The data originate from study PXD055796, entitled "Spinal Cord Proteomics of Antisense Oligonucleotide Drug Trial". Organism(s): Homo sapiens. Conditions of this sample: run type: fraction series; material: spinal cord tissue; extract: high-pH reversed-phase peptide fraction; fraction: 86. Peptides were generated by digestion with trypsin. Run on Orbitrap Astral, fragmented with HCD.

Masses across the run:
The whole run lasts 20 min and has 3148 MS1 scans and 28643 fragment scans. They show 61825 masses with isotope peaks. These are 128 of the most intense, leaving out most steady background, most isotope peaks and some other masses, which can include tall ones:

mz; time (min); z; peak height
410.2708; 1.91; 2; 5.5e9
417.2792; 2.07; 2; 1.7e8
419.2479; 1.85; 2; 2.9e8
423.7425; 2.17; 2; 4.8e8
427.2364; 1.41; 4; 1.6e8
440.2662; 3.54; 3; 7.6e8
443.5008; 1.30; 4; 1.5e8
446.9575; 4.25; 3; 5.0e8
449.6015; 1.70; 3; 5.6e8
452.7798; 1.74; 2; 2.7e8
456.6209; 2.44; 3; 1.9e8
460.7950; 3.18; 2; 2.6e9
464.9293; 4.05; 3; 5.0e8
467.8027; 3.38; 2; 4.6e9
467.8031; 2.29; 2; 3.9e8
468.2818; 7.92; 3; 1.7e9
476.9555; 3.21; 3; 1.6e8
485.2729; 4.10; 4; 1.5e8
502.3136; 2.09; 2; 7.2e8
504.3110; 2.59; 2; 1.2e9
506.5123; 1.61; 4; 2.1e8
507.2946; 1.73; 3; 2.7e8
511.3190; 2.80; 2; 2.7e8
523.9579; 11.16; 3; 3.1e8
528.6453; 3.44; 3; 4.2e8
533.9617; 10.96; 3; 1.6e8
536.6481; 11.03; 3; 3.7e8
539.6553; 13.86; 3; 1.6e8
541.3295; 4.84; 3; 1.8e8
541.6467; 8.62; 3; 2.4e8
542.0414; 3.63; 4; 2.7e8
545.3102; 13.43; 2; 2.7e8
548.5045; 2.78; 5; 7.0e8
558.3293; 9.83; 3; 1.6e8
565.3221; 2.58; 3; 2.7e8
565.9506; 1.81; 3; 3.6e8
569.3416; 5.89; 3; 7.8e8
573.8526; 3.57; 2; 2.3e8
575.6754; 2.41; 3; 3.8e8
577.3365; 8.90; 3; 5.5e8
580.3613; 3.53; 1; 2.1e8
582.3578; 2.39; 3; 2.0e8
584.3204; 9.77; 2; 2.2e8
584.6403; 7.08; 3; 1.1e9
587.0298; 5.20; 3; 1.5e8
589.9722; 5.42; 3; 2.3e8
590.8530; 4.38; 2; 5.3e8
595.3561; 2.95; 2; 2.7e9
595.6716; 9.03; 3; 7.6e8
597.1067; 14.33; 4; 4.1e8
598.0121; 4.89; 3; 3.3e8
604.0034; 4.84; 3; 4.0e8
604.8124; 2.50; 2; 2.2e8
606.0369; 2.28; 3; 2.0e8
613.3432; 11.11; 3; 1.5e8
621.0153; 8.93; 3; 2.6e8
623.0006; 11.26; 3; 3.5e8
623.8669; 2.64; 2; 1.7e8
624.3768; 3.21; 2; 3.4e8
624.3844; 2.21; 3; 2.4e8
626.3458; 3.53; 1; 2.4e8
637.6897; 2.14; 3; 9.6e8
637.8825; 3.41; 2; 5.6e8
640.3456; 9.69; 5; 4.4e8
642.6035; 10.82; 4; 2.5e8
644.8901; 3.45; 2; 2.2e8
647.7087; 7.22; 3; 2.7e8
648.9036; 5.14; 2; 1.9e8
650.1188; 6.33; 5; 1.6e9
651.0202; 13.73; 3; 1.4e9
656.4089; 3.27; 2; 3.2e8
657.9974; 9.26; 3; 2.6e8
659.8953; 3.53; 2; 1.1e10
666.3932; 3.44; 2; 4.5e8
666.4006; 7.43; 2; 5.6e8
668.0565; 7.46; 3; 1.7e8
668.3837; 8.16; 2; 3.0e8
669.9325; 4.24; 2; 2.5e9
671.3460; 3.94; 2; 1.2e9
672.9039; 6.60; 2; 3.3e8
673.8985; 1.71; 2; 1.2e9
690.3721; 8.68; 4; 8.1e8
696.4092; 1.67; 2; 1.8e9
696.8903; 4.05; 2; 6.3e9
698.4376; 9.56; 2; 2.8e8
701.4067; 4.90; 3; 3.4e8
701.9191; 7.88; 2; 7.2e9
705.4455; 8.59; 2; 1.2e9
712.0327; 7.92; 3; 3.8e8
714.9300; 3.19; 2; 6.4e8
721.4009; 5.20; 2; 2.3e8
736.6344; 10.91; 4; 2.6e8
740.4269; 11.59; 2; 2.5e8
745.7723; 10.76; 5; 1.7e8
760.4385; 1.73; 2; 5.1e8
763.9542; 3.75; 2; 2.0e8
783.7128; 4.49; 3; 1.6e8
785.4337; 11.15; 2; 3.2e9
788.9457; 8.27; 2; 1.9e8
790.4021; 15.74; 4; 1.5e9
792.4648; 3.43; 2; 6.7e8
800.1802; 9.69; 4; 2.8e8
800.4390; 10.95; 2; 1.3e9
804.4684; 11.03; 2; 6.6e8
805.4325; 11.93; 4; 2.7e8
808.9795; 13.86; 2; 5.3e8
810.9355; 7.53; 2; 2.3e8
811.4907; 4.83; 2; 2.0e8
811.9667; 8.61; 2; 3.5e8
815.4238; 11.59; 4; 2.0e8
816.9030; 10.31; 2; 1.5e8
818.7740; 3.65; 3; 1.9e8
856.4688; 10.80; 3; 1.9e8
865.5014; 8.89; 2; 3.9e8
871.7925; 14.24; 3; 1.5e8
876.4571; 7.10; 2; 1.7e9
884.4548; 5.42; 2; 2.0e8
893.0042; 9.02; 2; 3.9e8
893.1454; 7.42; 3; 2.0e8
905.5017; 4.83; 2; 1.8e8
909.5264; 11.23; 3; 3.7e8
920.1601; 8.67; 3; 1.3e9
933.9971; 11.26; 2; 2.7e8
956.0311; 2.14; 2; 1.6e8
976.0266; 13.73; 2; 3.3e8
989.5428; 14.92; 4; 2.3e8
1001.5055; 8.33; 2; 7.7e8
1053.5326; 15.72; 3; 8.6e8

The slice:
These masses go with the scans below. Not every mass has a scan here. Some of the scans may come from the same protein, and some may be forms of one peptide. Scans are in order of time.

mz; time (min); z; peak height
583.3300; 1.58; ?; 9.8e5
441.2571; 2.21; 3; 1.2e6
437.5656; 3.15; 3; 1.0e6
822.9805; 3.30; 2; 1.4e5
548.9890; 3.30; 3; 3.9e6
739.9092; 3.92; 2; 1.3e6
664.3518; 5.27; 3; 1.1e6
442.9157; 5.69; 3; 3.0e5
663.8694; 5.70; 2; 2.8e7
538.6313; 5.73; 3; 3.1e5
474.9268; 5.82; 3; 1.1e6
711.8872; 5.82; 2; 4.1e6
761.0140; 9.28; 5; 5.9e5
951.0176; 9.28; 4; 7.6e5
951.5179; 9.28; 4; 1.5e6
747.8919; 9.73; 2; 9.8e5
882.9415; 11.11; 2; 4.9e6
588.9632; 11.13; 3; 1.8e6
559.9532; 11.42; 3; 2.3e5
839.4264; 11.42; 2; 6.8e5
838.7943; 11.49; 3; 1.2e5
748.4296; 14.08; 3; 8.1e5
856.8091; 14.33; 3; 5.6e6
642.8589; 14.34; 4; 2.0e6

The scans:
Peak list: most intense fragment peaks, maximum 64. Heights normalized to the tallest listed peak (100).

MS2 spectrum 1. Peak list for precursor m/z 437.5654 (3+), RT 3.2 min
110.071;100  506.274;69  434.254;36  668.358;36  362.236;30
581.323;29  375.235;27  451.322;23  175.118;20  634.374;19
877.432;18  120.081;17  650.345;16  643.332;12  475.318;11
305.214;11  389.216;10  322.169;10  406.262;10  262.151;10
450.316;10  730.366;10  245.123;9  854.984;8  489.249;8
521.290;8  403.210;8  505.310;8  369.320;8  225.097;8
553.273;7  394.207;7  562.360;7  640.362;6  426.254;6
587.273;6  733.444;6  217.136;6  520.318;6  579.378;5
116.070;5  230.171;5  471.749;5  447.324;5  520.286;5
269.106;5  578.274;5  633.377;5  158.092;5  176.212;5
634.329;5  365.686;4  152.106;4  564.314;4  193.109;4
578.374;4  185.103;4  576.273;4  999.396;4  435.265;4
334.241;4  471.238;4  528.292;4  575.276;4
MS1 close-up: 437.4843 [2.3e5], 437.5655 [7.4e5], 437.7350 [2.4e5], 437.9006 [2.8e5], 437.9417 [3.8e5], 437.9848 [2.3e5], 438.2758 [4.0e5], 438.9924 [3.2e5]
Matched peaks:
y1 175.118
y2 262.151
y3 375.235
y4 506.274
y5 643.332
y5++ 322.169
y6 730.366
y6++ 365.686
y7 877.432
b1 434.254
b2 581.323
b3 668.358
b4++ 403.210
y1-NH3 158.092
y2-NH3 245.123
y4-NH3 489.249
b3-H2O 650.345
b4-H2O++ 394.207
a1 406.262
a3 640.362
internal SH 225.097
internal HM 269.106
imm H 110.071
imm F 120.081
whole tag 305.214
Putative peptide: (tmtpro)-EFSHMLSR
Chance of being right: 99%

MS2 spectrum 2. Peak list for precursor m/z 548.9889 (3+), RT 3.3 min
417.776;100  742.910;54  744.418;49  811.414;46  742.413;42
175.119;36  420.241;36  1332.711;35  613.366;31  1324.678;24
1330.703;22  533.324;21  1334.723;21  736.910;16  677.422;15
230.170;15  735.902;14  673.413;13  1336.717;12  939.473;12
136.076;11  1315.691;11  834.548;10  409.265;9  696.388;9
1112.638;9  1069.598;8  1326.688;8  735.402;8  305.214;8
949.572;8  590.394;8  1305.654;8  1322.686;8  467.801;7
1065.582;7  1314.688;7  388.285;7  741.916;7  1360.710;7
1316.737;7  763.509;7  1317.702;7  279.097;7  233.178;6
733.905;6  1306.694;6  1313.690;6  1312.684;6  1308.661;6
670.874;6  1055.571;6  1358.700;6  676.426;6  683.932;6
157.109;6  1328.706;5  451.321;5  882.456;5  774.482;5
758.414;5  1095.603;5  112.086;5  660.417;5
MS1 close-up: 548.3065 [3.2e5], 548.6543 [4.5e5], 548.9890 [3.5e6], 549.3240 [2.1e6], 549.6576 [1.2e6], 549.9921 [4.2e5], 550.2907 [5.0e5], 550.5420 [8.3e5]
Matched peaks:
y1 175.119
y4 763.509
y5 834.548
y5++ 417.776
y6 949.572
y7 1112.638
y8++ 613.366
b1 420.241
b2 533.324
b3 696.388
b4 811.414
b5 882.456
b6 939.473
y1-H2O 157.109
y2-NH3 590.394
y5-NH3++ 409.265
y7-NH3 1095.603
imm R-NH3 112.086
imm Y 136.076
whole tag 305.214
Putative peptide: (tmtpro)-DLYDAGVK(tmtpro)R
Chance of being right: 99%

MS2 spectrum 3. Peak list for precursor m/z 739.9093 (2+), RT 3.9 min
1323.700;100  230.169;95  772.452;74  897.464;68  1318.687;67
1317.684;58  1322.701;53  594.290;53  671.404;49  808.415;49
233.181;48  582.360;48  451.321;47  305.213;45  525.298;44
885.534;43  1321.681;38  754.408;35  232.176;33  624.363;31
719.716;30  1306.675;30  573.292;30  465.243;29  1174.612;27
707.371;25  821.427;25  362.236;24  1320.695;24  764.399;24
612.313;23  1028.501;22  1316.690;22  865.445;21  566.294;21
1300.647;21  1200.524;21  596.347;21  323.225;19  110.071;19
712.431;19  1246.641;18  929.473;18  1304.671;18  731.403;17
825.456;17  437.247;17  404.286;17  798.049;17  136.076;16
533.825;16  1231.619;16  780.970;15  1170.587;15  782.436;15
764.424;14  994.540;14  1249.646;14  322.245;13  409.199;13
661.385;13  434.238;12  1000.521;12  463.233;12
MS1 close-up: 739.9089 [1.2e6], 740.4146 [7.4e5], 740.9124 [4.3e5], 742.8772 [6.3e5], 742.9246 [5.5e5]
Matched peaks:
y1 451.321
y3 671.404
y4 772.452
y5 885.534
b1 465.243
b2 594.290
b3 707.371
b4 808.415
b5 865.445
b6 1028.501
a1 437.247
a2 566.294
p-NH3++ 731.403
imm Y 136.076
whole tag 305.213
Putative peptide: (tmtpro)-C(cam)ELTGYK(tmtpro)
Chance of being right: 99%

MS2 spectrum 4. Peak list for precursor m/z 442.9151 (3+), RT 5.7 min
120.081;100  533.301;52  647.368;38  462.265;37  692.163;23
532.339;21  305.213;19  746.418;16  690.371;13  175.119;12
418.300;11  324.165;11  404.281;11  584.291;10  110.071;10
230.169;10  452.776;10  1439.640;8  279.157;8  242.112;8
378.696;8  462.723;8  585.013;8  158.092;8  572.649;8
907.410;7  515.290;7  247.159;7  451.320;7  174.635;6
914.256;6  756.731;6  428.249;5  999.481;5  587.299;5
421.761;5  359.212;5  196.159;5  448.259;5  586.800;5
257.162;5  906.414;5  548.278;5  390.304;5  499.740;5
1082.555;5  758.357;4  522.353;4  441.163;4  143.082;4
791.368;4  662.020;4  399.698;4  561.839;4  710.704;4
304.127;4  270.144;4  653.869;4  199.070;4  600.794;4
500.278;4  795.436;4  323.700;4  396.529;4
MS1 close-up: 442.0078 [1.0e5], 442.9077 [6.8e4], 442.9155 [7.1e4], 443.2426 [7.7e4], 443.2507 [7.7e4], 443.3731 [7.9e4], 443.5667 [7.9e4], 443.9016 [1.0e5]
Matched peaks:
y1 175.119
y4 462.265
y5 533.301
b1 418.300
b2 532.339
b3 647.368
y1-NH3 158.092
y2-NH3 257.162
y5-H2O 515.290
a1 390.304
imm F 120.081
whole tag 305.213
Putative peptide: (tmtpro)-LNDFASTVR
Chance of being right: 98%

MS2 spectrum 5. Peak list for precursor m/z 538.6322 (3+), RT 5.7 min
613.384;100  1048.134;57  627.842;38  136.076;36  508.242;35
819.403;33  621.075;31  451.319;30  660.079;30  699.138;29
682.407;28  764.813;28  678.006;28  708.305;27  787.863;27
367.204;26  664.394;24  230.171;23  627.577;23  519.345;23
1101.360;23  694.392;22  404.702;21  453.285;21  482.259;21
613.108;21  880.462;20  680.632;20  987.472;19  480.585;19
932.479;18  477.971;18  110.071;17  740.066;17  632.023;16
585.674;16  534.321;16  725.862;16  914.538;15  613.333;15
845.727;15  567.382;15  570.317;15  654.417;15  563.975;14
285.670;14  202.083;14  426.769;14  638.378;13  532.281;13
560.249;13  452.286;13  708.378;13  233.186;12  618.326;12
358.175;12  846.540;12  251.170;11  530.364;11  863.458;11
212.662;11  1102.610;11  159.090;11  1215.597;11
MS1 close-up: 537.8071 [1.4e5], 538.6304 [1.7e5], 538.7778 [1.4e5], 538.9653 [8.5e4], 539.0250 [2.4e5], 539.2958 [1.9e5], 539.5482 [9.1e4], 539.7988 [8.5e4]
Matched peaks:
y5 618.326
y7 819.403
y8 932.479
b2 519.345
b3 682.407
y6-NH3++ 358.175
b3-H2O 664.394
a3 654.417
imm Y 136.076
Putative peptide: (tmtpro)-ITYISNSDLQR
Chance of being right: 90%

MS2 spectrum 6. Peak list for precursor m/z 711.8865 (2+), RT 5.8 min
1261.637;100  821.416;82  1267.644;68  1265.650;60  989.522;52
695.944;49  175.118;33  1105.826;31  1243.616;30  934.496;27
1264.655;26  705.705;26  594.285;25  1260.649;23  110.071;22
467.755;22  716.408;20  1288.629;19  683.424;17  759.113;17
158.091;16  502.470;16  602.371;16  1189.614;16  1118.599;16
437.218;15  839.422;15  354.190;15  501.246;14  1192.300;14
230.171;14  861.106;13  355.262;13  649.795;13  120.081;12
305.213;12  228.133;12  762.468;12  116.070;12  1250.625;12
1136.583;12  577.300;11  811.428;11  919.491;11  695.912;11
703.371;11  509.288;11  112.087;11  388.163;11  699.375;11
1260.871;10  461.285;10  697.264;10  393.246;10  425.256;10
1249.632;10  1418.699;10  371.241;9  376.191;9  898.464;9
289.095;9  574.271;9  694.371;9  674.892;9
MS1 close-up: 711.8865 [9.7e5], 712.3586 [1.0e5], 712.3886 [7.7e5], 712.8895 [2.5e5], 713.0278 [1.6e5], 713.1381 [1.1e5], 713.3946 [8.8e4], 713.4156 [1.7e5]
Matched peaks:
y1 175.118
y3 376.191
y5 602.371
y6 716.408
y8 989.522
b2 594.285
b4 821.416
b5 934.496
y1-NH3 158.091
y6-NH3 699.375
p-NH3++ 703.371
internal C(cam)LN 388.163
internal C(cam)LNL 501.246
imm R-NH3 112.087
whole tag 305.213
Putative peptide: (tmtpro)-EC(cam)LNLLSNR
Chance of being right: 99%

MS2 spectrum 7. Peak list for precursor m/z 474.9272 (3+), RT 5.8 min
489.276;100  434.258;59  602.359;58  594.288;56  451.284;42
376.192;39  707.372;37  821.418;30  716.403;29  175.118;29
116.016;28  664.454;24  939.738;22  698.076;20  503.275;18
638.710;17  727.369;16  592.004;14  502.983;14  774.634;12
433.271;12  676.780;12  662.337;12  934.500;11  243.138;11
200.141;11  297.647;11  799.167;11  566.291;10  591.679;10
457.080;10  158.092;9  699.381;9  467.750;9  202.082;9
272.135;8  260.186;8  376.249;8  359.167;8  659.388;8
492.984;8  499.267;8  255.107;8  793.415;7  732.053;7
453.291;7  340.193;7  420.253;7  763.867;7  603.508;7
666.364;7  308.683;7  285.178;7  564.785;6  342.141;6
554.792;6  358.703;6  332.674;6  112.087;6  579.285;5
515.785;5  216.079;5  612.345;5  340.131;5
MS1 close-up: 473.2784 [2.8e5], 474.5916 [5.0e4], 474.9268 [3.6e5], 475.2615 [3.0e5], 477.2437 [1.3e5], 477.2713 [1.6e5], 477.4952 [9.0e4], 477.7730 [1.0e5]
The same neutral mass as scan 6, in a different charge state and at about the same time. Shared peaks include that scan's b2, b4, b5, y1, y3, y5 and y6.
Matched peaks:
y1 175.118
y3 376.192
y4 489.276
y5 602.359
y6 716.403
y6++ 358.703
b1 434.258
b2 594.288
b3 707.372
b4 821.418
b5 934.500
y1-NH3 158.092
y2-NH3 272.135
y3-NH3 359.167
y6-NH3 699.381
a2 566.291
a4 793.415
internal SN 202.082
imm R-NH3 112.087
Putative peptide: (tmtpro)-EC(cam)LNLLSNR
Chance of being right: 99%

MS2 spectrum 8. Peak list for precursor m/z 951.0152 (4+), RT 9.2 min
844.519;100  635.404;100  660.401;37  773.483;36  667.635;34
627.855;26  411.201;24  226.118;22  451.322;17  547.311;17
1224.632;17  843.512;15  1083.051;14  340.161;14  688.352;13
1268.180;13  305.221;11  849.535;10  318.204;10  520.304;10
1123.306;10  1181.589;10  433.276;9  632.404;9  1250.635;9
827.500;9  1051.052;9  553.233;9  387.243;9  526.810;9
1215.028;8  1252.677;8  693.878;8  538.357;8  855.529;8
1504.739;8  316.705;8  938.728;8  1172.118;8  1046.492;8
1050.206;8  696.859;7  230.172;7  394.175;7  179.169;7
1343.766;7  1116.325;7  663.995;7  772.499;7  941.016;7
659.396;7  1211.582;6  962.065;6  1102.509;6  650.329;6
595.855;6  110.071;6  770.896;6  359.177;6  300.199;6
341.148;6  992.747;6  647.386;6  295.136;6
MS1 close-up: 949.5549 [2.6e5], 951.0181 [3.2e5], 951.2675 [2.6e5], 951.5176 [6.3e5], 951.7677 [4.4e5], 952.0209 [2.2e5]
Matched peaks:
y1 451.322
y2 538.357
y3 635.404
y3++ 318.204
y5 849.535
y9++ 843.512
y16++ 1224.632
b1 433.276
b2 547.311
b3 660.401
b4 773.483
b5 844.519
y15-H2O++ 1172.118
b5-NH3 827.500
a3 632.404
internal PQ 226.118
internal PQN 340.161
internal APQN 411.201
Putative peptide: (tmtpro)-QNLLAPQNAVSSEETNDFK(tmtpro)QETLPSK(tmtpro)
Chance of being right: 90%

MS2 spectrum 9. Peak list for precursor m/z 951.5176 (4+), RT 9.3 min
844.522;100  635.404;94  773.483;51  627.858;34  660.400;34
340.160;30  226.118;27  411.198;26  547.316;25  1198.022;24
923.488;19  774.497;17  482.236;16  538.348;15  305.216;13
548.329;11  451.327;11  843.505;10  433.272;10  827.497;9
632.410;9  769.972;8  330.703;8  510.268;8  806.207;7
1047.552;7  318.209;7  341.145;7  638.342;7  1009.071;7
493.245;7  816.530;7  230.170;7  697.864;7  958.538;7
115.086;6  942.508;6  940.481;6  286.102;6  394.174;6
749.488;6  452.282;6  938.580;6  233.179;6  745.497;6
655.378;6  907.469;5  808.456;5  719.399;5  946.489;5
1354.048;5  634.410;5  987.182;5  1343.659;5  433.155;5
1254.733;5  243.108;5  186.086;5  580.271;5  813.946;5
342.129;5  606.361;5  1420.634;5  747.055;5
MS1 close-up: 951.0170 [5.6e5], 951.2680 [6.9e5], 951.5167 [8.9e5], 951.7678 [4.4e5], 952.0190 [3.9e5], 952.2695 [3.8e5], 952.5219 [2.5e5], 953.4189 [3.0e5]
Matched peaks:
y2 538.348
y3 635.404
y3++ 318.209
y8++ 769.972
y9++ 843.505
b1 433.272
b2 547.316
b3 660.400
b4 773.483
b5 844.522
b5-NH3 827.497
a3 632.410
a5 816.530
internal NA 186.086
internal PQ 226.118
internal QN 243.108
internal PQN 340.160
internal APQN 411.198
internal SSEE 433.155
internal PQNAV 510.268
whole tag 305.216
Putative peptide: (tmtpro)-QNLLAPQNAVSSEETNDFK(tmtpro)QETLPSK(tmtpro) at M+2
Chance of being right: 85%

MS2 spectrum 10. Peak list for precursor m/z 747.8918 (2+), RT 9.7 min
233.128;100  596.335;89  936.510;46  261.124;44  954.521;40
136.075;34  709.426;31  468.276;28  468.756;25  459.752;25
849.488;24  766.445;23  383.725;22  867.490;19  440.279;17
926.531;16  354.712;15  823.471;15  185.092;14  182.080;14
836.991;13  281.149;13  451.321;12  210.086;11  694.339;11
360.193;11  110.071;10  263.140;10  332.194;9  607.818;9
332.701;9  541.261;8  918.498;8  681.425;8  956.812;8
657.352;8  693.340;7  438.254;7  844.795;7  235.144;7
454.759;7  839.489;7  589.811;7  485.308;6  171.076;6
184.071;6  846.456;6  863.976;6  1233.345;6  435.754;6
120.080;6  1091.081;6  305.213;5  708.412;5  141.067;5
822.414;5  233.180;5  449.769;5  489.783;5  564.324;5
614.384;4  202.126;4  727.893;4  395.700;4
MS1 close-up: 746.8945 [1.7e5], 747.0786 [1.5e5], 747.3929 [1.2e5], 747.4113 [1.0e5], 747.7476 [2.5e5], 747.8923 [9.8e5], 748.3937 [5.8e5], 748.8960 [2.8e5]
Matched peaks:
y1 182.080
y2 281.149
y4 541.261
b1 468.276
b2 596.335
b3 709.426
b4 766.445
b5 867.490
b6 954.521
y2-H2O 263.140
b5-H2O 849.488
b6-H2O 936.510
a1 440.279
a3 681.425
a5 839.489
a6 926.531
internal SP 185.092
internal PY-CO 233.128
internal PY 261.124
internal PYV 360.193
imm Y 136.075
whole tag 305.213
Putative peptide: (tmtpro)-YQLGTSPYVY
Chance of being right: 99%

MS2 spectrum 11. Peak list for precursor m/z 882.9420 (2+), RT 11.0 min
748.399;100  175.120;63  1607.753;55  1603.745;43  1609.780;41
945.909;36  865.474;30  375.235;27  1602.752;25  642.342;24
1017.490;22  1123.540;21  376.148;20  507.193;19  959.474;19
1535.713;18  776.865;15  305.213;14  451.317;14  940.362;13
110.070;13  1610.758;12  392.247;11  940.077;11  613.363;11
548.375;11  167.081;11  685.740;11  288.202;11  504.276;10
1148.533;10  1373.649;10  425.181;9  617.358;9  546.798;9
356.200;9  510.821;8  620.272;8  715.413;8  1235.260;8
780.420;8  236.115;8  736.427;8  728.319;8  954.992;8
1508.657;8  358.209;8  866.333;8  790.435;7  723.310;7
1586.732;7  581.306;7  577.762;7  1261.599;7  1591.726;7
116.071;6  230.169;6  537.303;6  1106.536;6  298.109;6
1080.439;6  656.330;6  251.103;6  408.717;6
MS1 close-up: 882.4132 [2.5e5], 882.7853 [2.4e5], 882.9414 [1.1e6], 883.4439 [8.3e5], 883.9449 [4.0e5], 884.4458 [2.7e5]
Matched peaks:
y1 175.120
y2 288.202
y3 375.235
y4 504.276
y5 617.358
y6 748.399
y9 1123.540
y11 1373.649
b1 392.247
b3 642.342
b6 1017.490
b7 1148.533
b8 1261.599
y3-NH3 358.209
y9-NH3 1106.536
b2-H2O 537.303
internal PYD 376.148
internal PYDM 507.193
internal PYDML 620.272
whole tag 305.213
Putative peptide: (tmtpro)-SYSPYDMLESIR
Chance of being right: 99%

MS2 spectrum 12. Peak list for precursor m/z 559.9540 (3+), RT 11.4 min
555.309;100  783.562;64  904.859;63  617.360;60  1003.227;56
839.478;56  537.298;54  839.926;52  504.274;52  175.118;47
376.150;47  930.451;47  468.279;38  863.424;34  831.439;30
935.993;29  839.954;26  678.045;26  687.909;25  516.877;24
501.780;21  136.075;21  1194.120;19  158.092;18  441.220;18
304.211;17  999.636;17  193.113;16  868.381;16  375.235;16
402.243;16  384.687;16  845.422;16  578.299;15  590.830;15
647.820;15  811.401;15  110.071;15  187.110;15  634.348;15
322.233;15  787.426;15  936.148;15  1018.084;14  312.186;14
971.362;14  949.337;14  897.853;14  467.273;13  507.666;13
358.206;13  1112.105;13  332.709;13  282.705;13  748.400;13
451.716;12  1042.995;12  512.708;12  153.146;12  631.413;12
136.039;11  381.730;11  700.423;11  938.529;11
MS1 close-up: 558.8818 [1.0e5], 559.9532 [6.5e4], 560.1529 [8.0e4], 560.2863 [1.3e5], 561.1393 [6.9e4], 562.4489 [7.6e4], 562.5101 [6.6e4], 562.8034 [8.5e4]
Against scan 11, the neutral mass is about 87.03 Da lighter. The peaks in common include that scan's y1, y3, y4, y5 and y6. Moved by the same mass: scan 11's b3 to 555.309 (b2 here), b6 to 930.451 (b5 here).
Matched peaks:
y1 175.118
y3 375.235
y4 504.274
y5 617.360
y6 748.400
y7 863.424
b1 468.279
b2 555.309
b5 930.451
y1-NH3 158.092
y3-NH3 358.206
y7-H2O 845.422
b2-H2O 537.298
b3-H2O 634.348
internal PYD 376.150
imm Y 136.075
Putative peptide: (tmtpro)-YSPYDMLESIR
Chance of being right: 99%

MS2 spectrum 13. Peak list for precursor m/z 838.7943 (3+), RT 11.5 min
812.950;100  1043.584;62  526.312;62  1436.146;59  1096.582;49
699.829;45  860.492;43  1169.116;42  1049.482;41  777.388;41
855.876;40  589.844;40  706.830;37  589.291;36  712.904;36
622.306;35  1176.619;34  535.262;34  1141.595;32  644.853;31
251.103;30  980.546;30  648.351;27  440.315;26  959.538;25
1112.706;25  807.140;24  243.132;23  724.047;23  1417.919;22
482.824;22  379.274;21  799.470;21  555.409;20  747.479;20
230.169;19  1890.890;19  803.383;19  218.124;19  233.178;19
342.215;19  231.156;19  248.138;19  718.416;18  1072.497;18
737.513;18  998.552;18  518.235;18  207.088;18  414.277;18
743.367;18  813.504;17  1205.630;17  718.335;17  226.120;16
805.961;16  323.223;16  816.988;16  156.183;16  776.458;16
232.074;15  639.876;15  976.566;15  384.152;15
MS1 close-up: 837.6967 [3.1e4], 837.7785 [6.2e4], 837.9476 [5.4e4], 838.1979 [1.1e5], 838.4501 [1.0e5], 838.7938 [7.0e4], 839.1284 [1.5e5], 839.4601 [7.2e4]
Matched peaks:
y4 535.262
y5 648.351
y6 777.388
y10 1205.630
b1 737.513
b4++ 482.824
b8++ 712.904
b10++ 812.950
y4-NH3 518.235
b11-H2O++ 860.492
Putative peptide: (tmtpro)-K(tmtpro)GLGTDEDSLIEIIC(cam)SR
Chance of being right: 99%

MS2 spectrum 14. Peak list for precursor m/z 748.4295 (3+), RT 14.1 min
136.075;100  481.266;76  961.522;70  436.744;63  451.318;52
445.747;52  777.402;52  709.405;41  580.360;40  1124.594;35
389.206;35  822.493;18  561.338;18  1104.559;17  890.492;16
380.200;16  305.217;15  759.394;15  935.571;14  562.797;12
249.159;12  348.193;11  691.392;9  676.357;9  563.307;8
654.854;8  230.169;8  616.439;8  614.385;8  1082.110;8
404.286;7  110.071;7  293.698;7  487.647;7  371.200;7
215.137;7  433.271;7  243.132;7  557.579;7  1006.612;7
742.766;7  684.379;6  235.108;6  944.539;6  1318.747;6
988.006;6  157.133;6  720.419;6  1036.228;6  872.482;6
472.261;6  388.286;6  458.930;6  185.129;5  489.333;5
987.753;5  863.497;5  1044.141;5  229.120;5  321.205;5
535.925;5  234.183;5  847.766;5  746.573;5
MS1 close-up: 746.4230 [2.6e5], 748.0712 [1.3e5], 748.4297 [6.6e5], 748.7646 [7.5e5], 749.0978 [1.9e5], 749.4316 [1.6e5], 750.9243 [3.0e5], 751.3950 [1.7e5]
Matched peaks:
y1 451.318
y2 580.360
y3 709.405
y4 822.493
y5 935.571
y6 1006.612
b1 433.271
b3 561.338
b4 676.357
b5 777.402
b6 890.492
b7 961.522
b8 1124.594
y3-H2O 691.392
b5-H2O 759.394
b6-H2O 872.482
p-NH3+++ 742.766
internal LA-CO 157.133
internal LA 185.129
internal TL 215.137
internal AY 235.108
internal LE 243.132
internal LAY 348.193
imm Y 136.075
Putative peptide: (tmtpro)-QGADTLAYIALLEEK(tmtpro)
Chance of being right: 99%

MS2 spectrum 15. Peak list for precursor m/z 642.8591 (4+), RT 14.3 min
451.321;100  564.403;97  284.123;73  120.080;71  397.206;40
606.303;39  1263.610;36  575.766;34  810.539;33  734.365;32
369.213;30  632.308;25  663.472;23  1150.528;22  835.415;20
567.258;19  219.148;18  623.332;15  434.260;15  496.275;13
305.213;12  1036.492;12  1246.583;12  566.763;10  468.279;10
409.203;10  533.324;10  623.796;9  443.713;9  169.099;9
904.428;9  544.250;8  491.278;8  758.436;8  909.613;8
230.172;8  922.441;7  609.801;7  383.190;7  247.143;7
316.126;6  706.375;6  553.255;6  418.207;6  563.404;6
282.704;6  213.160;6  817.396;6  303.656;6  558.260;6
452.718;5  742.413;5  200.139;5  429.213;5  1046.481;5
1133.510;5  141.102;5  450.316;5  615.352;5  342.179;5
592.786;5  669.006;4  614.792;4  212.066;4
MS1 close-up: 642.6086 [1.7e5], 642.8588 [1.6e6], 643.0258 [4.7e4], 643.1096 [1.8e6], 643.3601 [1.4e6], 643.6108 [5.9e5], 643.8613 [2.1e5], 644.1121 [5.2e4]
Matched peaks:
y1 451.321
y2 564.403
y2++ 282.704
y3 663.472
y4 810.539
y5 909.613
b1 434.260
b2 491.278
b3 606.303
b4 734.365
b5 835.415
b6 922.441
b7 1036.492
b8 1150.528
b9 1263.610
b5-H2O 817.396
b6-H2O 904.428
b8-NH3 1133.510
b9-NH3 1246.583
internal PA-CO 141.102
internal PA 169.099
internal IV 213.160
internal VF-CO 219.148
internal VF 247.143
internal PAD 284.123
internal SNN 316.126
internal NNI 342.179
internal IPAD 397.206
internal PADIV 496.275
imm F 120.080
whole tag 305.213
Putative peptide: (tmtpro)-EGDQTSNNIPADIVFVLK(tmtpro)
Chance of being right: 99%

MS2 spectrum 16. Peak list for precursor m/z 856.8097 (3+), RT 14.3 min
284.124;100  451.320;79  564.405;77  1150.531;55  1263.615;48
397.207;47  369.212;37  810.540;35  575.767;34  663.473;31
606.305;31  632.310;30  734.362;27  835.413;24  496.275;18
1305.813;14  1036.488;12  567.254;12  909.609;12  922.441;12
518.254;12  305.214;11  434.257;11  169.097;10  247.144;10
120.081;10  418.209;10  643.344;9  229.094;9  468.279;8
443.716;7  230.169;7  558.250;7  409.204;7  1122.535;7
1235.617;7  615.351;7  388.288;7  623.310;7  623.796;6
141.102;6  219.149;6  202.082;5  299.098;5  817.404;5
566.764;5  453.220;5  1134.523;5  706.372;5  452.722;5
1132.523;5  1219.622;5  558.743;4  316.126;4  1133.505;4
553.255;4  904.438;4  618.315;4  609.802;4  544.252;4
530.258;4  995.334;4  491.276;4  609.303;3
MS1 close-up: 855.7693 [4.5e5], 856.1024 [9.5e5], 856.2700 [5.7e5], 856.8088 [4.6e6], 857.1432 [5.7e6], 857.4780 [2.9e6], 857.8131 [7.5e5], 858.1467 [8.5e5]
Same neutral mass as scan 15, at another charge and at about the same time. Shared peaks include scan 15's b7, b8, b9, y1, y2, y3, y4 and y5.
Matched peaks:
y1 451.320
y2 564.405
y3 663.473
y4 810.540
y5 909.609
y9 1305.813
b1 434.257
b2 491.276
b3 606.305
b4 734.362
b5 835.413
b6 922.441
b7 1036.488
b8 1150.531
b9 1263.615
b5-H2O 817.404
b6-H2O 904.438
b8-H2O 1132.523
b8-NH3 1133.505
a4 706.372
a8 1122.535
a9 1235.617
internal PA-CO 141.102
internal PA 169.097
internal SN 202.082
internal VF-CO 219.149
internal NN 229.094
internal VF 247.144
internal PAD 284.124
internal SNN 316.126
internal IPAD 397.207
internal PADIV 496.275
internal PADIVF 643.344
imm F 120.081
whole tag 305.214
Putative peptide: (tmtpro)-EGDQTSNNIPADIVFVLK(tmtpro)
Chance of being right: 99%

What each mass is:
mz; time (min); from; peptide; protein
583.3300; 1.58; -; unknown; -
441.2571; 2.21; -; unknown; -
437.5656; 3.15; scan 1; (tmtpro)-EFSHMLSR; CNTNAP1
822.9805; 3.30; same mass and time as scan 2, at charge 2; (tmtpro)-DLYDAGVK(tmtpro)R; ANXA2 (or a close relative)
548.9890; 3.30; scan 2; (tmtpro)-DLYDAGVK(tmtpro)R; ANXA2 (or a close relative)
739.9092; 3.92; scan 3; (tmtpro)-C(cam)ELTGYK(tmtpro); CNTNAP1
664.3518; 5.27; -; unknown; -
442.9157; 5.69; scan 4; (tmtpro)-LNDFASTVR; COX5A
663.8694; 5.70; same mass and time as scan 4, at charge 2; (tmtpro)-LNDFASTVR; COX5A
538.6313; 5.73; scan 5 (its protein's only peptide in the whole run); (tmtpro)-ITYISNSDLQR; TLR2 (rests on one peptide)
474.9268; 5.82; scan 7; (tmtpro)-EC(cam)LNLLSNR; MTX3
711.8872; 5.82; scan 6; (tmtpro)-EC(cam)LNLLSNR; MTX3
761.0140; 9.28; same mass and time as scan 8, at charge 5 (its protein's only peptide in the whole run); (tmtpro)-QNLLAPQNAVSSEETNDFK(tmtpro)QETLPSK(tmtpro); SPP1 (rests on one peptide)
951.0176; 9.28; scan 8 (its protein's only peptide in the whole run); (tmtpro)-QNLLAPQNAVSSEETNDFK(tmtpro)QETLPSK(tmtpro); SPP1 (rests on one peptide)
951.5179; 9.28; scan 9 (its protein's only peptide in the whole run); (tmtpro)-QNLLAPQNAVSSEETNDFK(tmtpro)QETLPSK(tmtpro) at M+2; SPP1 (rests on one peptide)
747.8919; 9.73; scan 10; (tmtpro)-YQLGTSPYVY; CNTNAP1
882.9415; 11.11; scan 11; (tmtpro)-SYSPYDMLESIR; ANXA2 (or a close relative)
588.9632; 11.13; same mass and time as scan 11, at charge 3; (tmtpro)-SYSPYDMLESIR; ANXA2 (or a close relative)
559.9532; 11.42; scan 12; (tmtpro)-YSPYDMLESIR; ANXA2 (or a close relative)
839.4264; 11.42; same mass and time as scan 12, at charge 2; (tmtpro)-YSPYDMLESIR; ANXA2 (or a close relative)
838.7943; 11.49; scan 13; (tmtpro)-K(tmtpro)GLGTDEDSLIEIIC(cam)SR; ANXA2 (or a close relative)
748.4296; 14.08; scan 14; (tmtpro)-QGADTLAYIALLEEK(tmtpro); MTX3
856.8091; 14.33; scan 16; (tmtpro)-EGDQTSNNIPADIVFVLK(tmtpro); DNAJB1
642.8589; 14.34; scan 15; (tmtpro)-EGDQTSNNIPADIVFVLK(tmtpro); DNAJB1

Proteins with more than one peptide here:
- Scans 1, 3 and 10: 3 peptides of Contactin-associated protein 1 (CNTNAP1, P78357). These scans cover residues 566-572, 1023-1030 and 1122-1131 of its 1384 residues.
- Scans 2, 11, 12 and 13: 4 peptides of Annexin A2 (ANXA2, P07355). These scans cover residues 119-135, 197-205 and 234-245 of its 339 residues. Each could also come from a close relative.
- Scans 6, 7 and 14: 2 peptides of Metaxin-3 (MTX3, Q5HYI7). These scans cover residues 88-102 and 175-183 of its 312 residues.